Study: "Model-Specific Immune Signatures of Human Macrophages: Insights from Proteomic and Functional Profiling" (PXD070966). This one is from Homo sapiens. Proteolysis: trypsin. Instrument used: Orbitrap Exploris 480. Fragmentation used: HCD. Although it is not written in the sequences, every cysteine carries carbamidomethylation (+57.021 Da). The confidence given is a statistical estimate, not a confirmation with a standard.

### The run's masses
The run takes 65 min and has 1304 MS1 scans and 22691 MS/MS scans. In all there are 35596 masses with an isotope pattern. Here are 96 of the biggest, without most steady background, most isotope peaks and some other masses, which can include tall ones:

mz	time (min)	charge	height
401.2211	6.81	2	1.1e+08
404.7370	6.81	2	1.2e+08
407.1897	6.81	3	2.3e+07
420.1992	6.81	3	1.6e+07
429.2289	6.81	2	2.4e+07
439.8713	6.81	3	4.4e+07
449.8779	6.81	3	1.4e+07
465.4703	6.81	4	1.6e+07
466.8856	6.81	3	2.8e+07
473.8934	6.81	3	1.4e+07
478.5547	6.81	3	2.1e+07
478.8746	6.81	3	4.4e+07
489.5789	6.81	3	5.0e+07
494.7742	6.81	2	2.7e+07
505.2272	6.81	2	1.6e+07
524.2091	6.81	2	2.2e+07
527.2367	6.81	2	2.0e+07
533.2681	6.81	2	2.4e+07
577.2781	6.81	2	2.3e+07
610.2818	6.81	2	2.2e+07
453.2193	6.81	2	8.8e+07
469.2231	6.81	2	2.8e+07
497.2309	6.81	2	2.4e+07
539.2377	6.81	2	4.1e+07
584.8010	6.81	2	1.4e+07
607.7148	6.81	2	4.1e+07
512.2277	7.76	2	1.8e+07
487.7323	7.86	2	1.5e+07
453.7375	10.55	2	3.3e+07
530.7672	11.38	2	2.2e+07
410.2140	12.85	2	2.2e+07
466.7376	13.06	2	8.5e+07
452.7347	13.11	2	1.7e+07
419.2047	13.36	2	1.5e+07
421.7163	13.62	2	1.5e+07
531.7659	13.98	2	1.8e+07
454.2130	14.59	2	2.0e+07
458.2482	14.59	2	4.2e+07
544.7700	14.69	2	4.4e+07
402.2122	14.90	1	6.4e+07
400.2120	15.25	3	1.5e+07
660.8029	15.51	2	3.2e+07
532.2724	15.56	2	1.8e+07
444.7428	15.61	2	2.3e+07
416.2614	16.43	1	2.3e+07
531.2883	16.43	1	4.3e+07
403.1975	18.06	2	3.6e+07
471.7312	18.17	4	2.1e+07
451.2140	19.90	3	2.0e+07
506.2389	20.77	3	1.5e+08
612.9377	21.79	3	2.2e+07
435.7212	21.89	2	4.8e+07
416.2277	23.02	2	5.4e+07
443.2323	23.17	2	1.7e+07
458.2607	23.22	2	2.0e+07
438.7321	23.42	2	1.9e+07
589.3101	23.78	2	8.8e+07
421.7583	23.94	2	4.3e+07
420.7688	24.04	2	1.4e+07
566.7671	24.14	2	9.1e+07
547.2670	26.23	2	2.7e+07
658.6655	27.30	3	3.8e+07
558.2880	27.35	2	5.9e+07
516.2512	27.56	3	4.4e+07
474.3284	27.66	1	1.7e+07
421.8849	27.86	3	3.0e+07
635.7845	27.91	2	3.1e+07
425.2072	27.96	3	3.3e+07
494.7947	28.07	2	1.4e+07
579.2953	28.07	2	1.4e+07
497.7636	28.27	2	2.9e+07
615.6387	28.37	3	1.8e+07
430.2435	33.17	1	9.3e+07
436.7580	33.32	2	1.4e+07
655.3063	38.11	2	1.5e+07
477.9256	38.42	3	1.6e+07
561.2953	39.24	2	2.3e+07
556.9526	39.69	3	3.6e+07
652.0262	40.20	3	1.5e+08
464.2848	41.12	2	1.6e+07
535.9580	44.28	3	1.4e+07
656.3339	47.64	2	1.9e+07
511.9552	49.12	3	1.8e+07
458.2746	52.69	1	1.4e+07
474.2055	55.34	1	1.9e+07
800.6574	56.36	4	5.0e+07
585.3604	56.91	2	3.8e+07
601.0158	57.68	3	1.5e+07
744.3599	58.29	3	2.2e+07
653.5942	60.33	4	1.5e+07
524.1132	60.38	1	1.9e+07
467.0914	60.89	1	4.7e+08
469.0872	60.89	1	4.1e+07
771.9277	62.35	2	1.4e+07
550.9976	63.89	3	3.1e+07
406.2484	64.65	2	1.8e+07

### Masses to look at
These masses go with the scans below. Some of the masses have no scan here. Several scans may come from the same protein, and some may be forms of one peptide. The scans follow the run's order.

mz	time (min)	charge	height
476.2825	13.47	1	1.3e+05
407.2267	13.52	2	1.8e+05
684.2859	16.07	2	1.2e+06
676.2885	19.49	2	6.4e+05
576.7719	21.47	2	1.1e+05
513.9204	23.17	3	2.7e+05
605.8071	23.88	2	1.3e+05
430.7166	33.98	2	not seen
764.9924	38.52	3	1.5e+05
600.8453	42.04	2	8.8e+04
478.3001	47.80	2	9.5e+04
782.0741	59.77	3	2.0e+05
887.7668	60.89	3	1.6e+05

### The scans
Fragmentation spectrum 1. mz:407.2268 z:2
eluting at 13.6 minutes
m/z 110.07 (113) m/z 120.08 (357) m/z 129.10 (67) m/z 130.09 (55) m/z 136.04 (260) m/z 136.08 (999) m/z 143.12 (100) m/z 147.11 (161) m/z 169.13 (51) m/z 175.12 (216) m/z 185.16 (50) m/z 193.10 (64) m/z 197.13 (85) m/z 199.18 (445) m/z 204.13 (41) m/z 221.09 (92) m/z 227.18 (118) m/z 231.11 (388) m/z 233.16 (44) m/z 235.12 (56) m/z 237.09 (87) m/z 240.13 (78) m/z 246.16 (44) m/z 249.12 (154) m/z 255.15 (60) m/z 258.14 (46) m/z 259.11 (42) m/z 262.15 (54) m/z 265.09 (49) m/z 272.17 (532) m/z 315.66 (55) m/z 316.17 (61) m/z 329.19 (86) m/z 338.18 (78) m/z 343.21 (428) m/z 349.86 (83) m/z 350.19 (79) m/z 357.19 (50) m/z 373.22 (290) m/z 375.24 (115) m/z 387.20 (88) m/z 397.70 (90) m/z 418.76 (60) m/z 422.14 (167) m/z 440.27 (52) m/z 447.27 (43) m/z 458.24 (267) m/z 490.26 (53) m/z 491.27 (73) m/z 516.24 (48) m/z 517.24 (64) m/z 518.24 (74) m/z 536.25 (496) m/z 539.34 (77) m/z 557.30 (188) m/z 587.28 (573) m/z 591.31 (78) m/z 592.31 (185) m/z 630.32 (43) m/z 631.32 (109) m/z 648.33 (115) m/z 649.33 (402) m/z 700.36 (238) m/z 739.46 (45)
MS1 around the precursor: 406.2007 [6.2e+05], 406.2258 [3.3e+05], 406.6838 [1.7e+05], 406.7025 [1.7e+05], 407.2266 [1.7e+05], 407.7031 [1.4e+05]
Peptide call: IIEDPAR (prob. 0.99)
Protein: Echinoderm microtubule-associated protein-like 2 (EML2, O95834)
Peak annotations: y1 175.12, a2 199.18, b2 227.18, y2 246.16, y3 343.21, y4 458.24, y5 587.28, y6 700.36
Apparently also in the isolation window: YGTDLSR/2 at m/z 406.20, with b2 221.09, y2 262.15, y3 375.24, y4 490.26, y5 591.31, y6 648.33

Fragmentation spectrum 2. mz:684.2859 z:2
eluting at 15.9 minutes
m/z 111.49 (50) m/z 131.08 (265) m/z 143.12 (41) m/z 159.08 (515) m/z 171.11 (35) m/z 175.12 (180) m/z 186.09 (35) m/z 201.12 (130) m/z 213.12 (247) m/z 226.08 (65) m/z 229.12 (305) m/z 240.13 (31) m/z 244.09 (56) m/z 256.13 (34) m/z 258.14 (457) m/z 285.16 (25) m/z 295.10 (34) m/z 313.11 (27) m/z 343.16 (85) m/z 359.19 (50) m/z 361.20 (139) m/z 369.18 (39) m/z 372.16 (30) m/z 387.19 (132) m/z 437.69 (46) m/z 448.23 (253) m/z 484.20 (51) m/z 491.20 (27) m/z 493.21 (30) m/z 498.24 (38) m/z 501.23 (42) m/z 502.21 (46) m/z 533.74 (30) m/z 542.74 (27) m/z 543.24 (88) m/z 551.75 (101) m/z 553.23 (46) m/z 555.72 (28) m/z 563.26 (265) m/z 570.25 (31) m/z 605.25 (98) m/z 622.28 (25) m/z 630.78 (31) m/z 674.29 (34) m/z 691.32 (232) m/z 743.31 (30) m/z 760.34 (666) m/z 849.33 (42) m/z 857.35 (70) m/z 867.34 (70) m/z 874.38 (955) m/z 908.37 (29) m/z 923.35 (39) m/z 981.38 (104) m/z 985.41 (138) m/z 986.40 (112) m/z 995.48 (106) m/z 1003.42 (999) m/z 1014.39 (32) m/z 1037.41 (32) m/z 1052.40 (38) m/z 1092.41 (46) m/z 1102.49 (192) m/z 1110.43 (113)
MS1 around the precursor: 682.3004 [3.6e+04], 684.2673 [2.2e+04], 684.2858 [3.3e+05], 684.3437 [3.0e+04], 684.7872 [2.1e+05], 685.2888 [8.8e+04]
Peptide call: no confident match

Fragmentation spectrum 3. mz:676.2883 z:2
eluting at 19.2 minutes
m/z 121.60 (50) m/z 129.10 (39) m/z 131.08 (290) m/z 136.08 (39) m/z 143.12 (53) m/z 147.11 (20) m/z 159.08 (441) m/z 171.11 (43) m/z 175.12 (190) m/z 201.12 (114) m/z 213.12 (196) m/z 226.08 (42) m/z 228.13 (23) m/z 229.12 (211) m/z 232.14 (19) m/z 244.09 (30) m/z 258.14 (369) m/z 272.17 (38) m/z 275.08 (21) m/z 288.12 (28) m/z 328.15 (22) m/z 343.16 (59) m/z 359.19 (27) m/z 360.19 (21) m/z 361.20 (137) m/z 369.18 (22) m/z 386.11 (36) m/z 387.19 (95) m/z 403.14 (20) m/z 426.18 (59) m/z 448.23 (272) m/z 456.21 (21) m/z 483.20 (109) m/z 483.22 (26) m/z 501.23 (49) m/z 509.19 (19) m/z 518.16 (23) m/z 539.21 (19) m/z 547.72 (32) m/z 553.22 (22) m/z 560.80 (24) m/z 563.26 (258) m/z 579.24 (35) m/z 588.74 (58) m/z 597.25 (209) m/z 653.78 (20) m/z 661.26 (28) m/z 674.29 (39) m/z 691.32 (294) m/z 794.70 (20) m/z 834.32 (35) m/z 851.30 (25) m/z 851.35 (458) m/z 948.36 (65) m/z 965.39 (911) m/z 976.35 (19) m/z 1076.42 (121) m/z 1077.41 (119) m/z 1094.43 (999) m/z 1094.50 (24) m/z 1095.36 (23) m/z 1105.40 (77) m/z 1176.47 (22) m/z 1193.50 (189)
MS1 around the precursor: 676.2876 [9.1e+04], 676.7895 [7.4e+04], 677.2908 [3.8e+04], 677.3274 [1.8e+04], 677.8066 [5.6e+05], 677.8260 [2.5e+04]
Peptide call: SAVENCQDSWR (prob. 0.99)
Protein: 6-phosphogluconate dehydrogenase, decarboxylating (PGD, P52209)
Peak annotations: a2 131.08, internal-AV-CO 143.12, b2 159.08, internal-AV 171.11, y1 175.12, internal-VE-CO 201.12, internal-EN-H2O 226.08, internal-VE 229.12, internal-EN 244.09, b3 258.14, internal-NC 275.08, internal-VEN 343.16, a4 359.19, y2 361.20, b4-H2O 369.18, b4 387.19, internal-NCQ 403.14, y6 2+ 426.18, y3 448.23, y7 2+ 483.20, b5-H2O 483.22, b5 501.23, internal-NCQD 518.16, y8-NH3 2+ 539.21, y8 2+ 547.72, y4 563.26, y9-NH3 2+ 588.74, y9 2+ 597.25, b6 661.26, y5-NH3 674.29, y5 691.32, y6-NH3 834.32, y6 851.35, y7-NH3 948.36, y7 965.39, y8-H2O 1076.42, y8-NH3 1077.41, y8 1094.43, y9-NH3 1176.47, y9 1193.50

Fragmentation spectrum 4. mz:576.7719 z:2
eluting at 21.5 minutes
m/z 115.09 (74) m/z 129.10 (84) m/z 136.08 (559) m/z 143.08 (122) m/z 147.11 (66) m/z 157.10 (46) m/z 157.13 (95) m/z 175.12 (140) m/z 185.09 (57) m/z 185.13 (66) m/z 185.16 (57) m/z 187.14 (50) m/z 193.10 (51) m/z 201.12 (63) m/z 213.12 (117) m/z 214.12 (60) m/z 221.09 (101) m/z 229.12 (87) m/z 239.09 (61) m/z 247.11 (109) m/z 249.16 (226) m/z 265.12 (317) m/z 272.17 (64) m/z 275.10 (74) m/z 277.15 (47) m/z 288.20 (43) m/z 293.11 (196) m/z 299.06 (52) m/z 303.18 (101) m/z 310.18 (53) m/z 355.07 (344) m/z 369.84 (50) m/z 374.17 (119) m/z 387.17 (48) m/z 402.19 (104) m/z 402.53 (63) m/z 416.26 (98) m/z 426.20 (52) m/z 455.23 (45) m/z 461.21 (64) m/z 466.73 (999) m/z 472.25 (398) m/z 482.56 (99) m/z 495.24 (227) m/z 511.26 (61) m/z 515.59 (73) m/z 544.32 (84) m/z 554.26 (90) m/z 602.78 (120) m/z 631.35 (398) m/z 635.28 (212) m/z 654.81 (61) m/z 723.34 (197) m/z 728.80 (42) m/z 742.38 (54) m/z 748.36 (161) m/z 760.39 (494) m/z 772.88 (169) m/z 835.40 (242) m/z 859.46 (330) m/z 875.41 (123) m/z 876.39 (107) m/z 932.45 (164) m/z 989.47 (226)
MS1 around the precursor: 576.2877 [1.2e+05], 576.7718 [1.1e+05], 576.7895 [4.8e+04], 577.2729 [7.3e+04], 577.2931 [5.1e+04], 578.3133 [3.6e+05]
Peptide call: YGPSLM[+31.9898]PGGNK (prob. 0.90)
Protein: 6-phosphogluconate dehydrogenase, decarboxylating (PGD, P52209)
Peak annotations: y1-H2O 129.10, immonium Y 136.08, y1 147.11, a2 193.10, b2 221.09, b4-H2O 387.17, y5-NH3 455.23, internal-PSLM[+31.9898] 461.21, y9 2+ 466.73, y5 472.25, y10 2+ 495.24, y6 635.28, y7 748.36, y8 835.40, y9 932.45, y10 989.47

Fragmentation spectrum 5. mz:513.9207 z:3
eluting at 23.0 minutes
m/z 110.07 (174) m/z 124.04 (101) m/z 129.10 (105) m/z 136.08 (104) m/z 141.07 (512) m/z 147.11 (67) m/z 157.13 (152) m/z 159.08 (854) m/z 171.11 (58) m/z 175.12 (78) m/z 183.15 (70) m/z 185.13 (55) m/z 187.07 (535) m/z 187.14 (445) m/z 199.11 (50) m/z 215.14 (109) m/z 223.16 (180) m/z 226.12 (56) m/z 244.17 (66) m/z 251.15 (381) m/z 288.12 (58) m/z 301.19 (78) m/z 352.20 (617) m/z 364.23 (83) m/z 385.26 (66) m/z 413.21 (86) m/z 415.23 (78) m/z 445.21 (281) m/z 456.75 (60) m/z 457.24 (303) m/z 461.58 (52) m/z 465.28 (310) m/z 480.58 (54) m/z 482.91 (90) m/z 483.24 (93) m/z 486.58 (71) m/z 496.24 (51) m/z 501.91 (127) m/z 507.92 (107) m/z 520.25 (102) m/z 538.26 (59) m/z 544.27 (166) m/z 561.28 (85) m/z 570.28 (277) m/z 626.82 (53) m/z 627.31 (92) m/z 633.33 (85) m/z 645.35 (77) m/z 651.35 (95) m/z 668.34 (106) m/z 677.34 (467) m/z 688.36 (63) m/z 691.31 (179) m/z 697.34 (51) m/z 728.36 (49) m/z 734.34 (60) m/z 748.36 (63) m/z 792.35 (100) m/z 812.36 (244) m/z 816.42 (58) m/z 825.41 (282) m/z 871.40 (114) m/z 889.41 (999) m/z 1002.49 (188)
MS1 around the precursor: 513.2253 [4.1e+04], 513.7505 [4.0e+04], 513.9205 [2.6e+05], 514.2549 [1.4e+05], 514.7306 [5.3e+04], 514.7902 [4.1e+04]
Peptide call: GETIHIPTM[+15.9949]ENGPK (prob. 0.99)
Protein: Branched-chain-amino-acid aminotransferase, cytosolic (BCAT1, P54687)
Peak annotations: immonium H 110.07, y1-H2O 129.10, y1 147.11, a2 159.08, internal-PT-CO 171.11, b2 187.07, internal-TI-CO 187.14, internal-PT 199.11, internal-TI 215.14, internal-IH-CO 223.16, y2 244.17, internal-IH 251.15, b3 288.12, y3 301.19, internal-TIH 352.20, internal-IHI 364.23, y8-CH4SO 2+ 413.21, y4 415.23, y8 2+ 445.21, internal-TIHI 465.28, prec-H2O 3+ 507.92, b5-H2O 520.25, b5 538.26, y5 544.27, y10-H2O 2+ 561.28, y10 2+ 570.28, y11 2+ 626.82, b6-H2O 633.33, y12-CH4SO 2+ 645.35, b6 651.35, y12-H2O 2+ 668.34, y12 2+ 677.34, y6 691.31, y7-CH4SO 728.36, y7 792.35, y8-CH4SO 825.41, y8-H2O 871.40, y8 889.41, y9 1002.49

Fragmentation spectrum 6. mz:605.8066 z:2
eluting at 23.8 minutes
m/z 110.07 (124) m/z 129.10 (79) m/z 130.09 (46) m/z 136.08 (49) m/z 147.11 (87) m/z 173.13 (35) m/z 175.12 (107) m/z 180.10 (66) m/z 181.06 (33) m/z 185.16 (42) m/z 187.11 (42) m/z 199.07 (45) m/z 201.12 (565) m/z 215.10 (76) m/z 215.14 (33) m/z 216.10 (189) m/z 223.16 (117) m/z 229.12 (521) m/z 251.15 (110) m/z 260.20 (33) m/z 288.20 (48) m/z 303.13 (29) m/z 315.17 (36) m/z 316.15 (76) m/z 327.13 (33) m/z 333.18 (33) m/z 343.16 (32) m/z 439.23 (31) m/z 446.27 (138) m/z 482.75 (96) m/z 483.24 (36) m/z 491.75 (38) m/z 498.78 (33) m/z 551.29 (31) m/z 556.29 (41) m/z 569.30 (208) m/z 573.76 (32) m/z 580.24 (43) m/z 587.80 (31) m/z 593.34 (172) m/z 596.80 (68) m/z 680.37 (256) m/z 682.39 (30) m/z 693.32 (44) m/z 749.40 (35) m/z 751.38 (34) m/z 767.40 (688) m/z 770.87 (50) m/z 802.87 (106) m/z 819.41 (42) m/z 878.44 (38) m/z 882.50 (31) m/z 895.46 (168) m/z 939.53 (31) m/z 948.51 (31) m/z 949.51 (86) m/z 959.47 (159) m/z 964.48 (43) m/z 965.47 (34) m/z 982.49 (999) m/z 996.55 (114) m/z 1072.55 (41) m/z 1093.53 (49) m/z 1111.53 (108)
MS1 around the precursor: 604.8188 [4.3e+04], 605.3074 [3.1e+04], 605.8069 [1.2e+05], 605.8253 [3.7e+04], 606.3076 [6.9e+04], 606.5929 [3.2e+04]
Peptide call: VESQSSFGTLR (prob. 0.99)
Protein: Gasdermin-E (GSDME, O60443)
Peak annotations: y1 175.12, a2 201.12, internal-TL 215.14, internal-SQ 216.10, b2 229.12, y2 288.20, internal-SQS 303.13, b3 316.15, y8-H2O 2+ 439.23, y4 446.27, y9-H2O 2+ 482.75, y9-NH3 2+ 483.24, y9 2+ 491.75, y5 593.34, prec-H2O 2+ 596.80, y6 680.37, y7-H2O 749.40, y7 767.40, y8-NH3 878.44, y8 895.46, y9-H2O 964.48, y9-NH3 965.47, y9 982.49, y10-H2O 1093.53, y10 1111.53

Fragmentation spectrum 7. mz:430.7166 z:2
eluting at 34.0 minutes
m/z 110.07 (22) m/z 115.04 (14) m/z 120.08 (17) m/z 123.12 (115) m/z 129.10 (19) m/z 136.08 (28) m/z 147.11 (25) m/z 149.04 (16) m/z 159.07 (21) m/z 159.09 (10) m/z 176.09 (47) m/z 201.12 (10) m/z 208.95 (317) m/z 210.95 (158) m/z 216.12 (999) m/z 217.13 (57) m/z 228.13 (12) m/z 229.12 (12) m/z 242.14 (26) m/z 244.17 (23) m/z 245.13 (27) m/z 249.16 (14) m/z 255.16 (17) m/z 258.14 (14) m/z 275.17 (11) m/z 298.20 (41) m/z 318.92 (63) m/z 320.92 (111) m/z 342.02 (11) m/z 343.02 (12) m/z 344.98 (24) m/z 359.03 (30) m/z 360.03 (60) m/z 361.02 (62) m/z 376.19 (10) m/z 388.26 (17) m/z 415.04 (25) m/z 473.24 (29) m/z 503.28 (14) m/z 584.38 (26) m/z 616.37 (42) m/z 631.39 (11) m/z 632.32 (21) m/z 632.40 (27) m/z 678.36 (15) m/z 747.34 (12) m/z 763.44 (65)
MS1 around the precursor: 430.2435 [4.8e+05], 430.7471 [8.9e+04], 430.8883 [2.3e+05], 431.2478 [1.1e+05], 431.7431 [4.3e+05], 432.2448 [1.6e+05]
Peptide call: LDWDGVR (prob. 0.90)
Protein: Lysophosphatidylcholine acyltransferase 2 (LPCAT2, Q7L5N7)
Peak annotations: immonium W 159.09, a2 201.12, b2 229.12, y5 632.32, y6 747.34
Apparently also in the isolation window: PFLDIQK/2 at m/z 430.75, with y1 147.11, b2 245.13, y2 275.17, y3 388.26, b4 473.24, y4 503.28, y5 616.37, y6 763.44

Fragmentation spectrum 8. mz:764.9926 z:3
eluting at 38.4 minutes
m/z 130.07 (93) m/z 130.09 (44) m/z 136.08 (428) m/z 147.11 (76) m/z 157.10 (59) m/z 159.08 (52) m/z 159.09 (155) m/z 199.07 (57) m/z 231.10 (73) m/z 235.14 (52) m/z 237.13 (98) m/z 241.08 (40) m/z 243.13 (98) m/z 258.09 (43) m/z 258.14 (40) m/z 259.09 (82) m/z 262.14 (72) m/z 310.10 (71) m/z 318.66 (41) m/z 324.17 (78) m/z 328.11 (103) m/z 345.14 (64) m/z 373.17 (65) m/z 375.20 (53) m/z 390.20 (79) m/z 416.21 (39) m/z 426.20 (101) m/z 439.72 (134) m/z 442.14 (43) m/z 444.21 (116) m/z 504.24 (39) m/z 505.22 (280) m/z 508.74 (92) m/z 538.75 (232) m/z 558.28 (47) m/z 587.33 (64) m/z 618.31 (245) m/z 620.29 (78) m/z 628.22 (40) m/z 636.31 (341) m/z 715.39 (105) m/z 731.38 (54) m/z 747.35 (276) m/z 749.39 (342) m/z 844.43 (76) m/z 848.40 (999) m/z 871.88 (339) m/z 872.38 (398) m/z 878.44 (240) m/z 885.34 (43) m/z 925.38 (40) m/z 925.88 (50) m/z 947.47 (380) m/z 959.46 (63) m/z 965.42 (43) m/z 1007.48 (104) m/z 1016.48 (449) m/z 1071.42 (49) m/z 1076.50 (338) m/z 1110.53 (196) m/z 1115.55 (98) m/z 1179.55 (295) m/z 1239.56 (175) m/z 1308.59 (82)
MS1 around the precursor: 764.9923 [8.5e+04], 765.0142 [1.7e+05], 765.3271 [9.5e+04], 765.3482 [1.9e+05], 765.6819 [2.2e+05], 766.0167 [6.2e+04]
Peptide call: VGTGEPCCDW[+15.9949]VGDEGAGHFVK (prob. 0.40) or VGTGEP[+15.9949]CCDWVGDEGAGHFVK (prob. 0.35)
Protein: 6-phosphogluconate dehydrogenase, decarboxylating (PGD, P52209), if the peptide is right
Peak annotations for the first candidate: y1-NH3 130.09, y1 147.11, b2 157.10, immonium W 159.09, b3 258.14, a5 416.21, b5-H2O 426.20, b5 444.21, y10 2+ 508.74, y11 2+ 558.28, y5 587.33, y7 715.39, y8 844.43, y16 2+ 925.38, y16 2+ iso1 925.88, y9 959.46, y10 1016.48, y11 1115.55

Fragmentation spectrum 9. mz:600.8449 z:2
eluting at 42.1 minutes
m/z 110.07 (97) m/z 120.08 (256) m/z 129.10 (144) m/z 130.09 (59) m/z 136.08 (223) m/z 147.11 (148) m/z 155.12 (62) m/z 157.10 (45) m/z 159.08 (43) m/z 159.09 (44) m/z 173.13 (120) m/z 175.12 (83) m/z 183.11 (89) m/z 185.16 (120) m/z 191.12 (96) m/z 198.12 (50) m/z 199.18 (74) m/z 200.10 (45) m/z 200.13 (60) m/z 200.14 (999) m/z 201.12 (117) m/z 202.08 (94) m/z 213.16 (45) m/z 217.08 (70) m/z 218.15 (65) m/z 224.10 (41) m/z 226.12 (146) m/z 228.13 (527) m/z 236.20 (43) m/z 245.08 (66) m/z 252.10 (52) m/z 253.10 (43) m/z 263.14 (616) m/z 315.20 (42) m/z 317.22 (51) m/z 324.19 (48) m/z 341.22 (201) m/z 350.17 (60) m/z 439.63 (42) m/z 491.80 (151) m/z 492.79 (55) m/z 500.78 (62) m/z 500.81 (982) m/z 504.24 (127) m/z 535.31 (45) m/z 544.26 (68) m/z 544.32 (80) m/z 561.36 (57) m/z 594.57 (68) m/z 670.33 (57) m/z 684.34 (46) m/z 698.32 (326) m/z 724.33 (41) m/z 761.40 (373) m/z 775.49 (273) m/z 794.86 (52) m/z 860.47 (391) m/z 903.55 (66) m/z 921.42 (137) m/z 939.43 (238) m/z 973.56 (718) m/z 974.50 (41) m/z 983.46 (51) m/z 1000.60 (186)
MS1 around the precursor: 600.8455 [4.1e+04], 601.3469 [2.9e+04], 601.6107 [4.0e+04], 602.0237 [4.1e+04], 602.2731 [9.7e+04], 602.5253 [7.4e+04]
Peptide call: NILVSEDLVAK (prob. 0.99)
Protein: Megakaryocyte-associated tyrosine-protein kinase (MATK, P42679)
Peak annotations: y1-H2O 129.10, y1-NH3 130.09, y1 147.11, a2 200.14, y2-NH3 201.12, y2 218.15, b2 228.13, y3 317.22, b3-NH3 324.19, b3 341.22, y10-NH3 2+ 535.31, y7 761.40, y8 860.47, y9 973.56

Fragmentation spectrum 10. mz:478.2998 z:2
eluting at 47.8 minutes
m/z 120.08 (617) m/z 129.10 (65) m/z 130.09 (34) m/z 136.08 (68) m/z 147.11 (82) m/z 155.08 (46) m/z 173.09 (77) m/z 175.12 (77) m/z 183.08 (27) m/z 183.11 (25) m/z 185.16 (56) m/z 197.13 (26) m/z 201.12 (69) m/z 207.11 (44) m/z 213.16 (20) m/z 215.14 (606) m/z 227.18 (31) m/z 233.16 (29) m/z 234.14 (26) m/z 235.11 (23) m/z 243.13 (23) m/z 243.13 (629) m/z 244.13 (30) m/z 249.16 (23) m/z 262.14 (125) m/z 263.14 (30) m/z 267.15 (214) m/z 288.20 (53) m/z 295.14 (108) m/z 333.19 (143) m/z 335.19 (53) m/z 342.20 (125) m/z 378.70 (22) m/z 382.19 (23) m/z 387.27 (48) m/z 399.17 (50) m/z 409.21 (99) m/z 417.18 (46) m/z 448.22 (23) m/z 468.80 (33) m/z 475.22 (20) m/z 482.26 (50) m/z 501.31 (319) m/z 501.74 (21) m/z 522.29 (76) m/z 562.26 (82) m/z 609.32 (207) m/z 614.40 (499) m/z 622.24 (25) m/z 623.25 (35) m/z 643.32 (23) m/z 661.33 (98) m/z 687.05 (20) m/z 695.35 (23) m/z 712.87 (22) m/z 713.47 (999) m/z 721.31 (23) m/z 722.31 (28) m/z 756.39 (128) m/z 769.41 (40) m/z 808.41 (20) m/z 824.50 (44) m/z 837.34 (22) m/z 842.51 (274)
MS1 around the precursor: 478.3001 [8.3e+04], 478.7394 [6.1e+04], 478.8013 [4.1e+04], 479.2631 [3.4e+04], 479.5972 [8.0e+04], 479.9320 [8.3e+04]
Peptide call: LEVLNVLR (prob. 0.99)
Protein: Leucine-rich repeat-containing protein 25 (LRRC25, Q8N386)
Peak annotations: y1 175.12, internal-VL-CO 185.16, internal-VL 213.16, a2 215.14, b2 243.13, y2 288.20, b3 342.20, y3 387.27, y4 501.31, y5 614.40, y6 713.47, y7-H2O 824.50, y7 842.51

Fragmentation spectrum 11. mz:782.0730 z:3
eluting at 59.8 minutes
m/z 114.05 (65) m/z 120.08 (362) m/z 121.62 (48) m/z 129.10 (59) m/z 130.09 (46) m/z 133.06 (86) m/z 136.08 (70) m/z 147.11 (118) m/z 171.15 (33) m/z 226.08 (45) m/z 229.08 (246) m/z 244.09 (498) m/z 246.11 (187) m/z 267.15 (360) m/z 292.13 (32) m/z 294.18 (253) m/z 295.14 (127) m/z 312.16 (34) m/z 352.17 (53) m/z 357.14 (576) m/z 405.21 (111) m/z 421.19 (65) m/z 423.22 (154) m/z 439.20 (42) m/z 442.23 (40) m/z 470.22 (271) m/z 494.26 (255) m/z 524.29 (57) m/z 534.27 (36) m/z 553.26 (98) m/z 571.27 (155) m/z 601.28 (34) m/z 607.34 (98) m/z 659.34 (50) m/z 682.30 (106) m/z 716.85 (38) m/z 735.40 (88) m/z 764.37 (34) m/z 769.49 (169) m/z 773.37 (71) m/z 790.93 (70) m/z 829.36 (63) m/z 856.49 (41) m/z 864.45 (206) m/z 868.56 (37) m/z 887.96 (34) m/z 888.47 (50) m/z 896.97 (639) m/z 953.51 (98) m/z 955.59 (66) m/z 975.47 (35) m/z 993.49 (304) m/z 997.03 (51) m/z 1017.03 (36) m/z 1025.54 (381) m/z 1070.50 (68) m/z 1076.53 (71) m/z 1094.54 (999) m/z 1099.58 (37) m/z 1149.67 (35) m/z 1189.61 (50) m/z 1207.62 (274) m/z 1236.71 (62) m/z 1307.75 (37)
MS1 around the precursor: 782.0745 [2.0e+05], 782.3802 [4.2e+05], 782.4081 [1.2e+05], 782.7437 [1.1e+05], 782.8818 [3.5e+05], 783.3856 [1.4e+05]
Peptide call: FFGSLPDSWASGHSVPVVTVVR (prob. 0.99)
Protein: Protein HTATIP2 (HTATIP2, Q9BUP3)
Peak annotations: immonium F 120.08, a2 267.15, internal-FGS 292.13, b2 295.14, b3 352.17, internal-FGSL 405.21, b4-H2O 421.19, b4 439.20, b5-H2O 534.27, b7 764.37, y7 769.49, y15 2+ 790.93, y8 868.56, y17-H2O 2+ 887.96, y17-H2O 2+ iso1 888.47, y17 2+ 896.97, y18 2+ 953.51, y9 955.59, y19 2+ 997.03, y20-NH3 2+ 1017.03, y20 2+ 1025.54, y11 1149.67, y12 1236.71, y13 1307.75

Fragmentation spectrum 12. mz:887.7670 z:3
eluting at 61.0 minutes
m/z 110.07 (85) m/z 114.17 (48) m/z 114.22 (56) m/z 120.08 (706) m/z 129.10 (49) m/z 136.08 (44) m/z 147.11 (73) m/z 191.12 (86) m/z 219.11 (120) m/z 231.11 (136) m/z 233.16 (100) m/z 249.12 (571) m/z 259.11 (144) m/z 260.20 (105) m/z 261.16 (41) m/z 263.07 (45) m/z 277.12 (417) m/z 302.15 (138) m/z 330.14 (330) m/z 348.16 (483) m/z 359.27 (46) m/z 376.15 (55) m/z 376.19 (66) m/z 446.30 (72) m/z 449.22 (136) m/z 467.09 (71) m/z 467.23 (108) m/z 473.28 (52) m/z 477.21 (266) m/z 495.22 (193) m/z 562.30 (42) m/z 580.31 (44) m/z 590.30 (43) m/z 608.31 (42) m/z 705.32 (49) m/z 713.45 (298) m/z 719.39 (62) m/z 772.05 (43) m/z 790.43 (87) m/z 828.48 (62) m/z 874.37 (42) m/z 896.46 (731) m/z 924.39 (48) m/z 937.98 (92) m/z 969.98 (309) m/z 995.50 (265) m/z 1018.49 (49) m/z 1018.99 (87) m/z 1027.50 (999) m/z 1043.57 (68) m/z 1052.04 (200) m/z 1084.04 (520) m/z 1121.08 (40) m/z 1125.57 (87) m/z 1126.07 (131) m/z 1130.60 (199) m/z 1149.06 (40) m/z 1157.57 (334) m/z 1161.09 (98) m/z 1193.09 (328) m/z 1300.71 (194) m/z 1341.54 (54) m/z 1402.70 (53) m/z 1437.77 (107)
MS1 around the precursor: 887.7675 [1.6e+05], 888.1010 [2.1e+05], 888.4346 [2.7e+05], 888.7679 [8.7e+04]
Peptide call: EFAFIDM[+15.9949]PDAAHGISSQDGPLSVLK (prob. 0.99)
Protein: Gasdermin-E (GSDME, O60443)
Peak annotations: immonium H 110.07, immonium F 120.08, y1-H2O 129.10, y1 147.11, internal-FA-CO 191.12, internal-FA 219.11, internal-FI-CO 233.16, a2 249.12, b2-H2O 259.11, y2 260.20, internal-FI 261.16, internal-DM[+15.9949] 263.07, b2 277.12, b3-H2O 330.14, b3 348.16, y3 359.27, internal-IDM[+15.9949] 376.15, internal-FID 376.19, y4 446.30, a4 467.23, b4-H2O 477.21, b4 495.22, a5 580.31, b5-H2O 590.30, b5 608.31, b6-H2O 705.32, y7 713.45, y14 2+ 719.39, y22 3+ 772.05, y16 2+ 790.43, y8 828.48, y18 2+ 896.46, y19-CH4SO 2+ 937.98, y19 2+ 969.98, y20-CH4SO 2+ 995.50, y20-H2O 2+ 1018.49, y20-NH3 2+ 1018.99, y20 2+ 1027.50, y10 1043.57, y21-CH4SO 2+ 1052.04, y21 2+ 1084.04, y22-CH4SO 2+ 1125.57, y22-CH4SO 2+ iso1 1126.07, y11 1130.60, y22-NH3 2+ 1149.06, y22 2+ 1157.57, y23-CH4SO 2+ 1161.09, y23 2+ 1193.09, y13 1300.71, y14 1437.77

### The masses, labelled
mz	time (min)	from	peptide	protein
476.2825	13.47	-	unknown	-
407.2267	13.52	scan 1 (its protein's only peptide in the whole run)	IIEDPAR	EML2 (rests on one peptide)
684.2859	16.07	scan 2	unknown	-
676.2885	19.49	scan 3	SAVENCQDSWR	PGD
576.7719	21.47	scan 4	YGPSLM[+31.9898]PGGNK	PGD
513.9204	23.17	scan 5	GETIHIPTM[+15.9949]ENGPK	BCAT1
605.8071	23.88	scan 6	VESQSSFGTLR	GSDME
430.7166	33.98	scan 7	LDWDGVR	LPCAT2
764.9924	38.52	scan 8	VGTGEPCCDW[+15.9949]VGDEGAGHFVK (only a guess)	PGD, if the peptide is right
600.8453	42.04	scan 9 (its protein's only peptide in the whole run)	NILVSEDLVAK	MATK (rests on one peptide)
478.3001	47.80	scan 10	LEVLNVLR	LRRC25
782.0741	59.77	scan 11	FFGSLPDSWASGHSVPVVTVVR	HTATIP2
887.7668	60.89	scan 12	EFAFIDM[+15.9949]PDAAHGISSQDGPLSVLK	GSDME

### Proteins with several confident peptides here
- Scans 3 and 4: 2 peptides of 6-phosphogluconate dehydrogenase, decarboxylating (PGD, P52209). These scans cover residues 137-147 and 397-407 of its 483 residues. Scan 8 may belong here too.
- Scans 6 and 12: 2 peptides of Gasdermin-E (GSDME, O60443). These scans cover residues 109-119 and 262-286 of its 496 residues.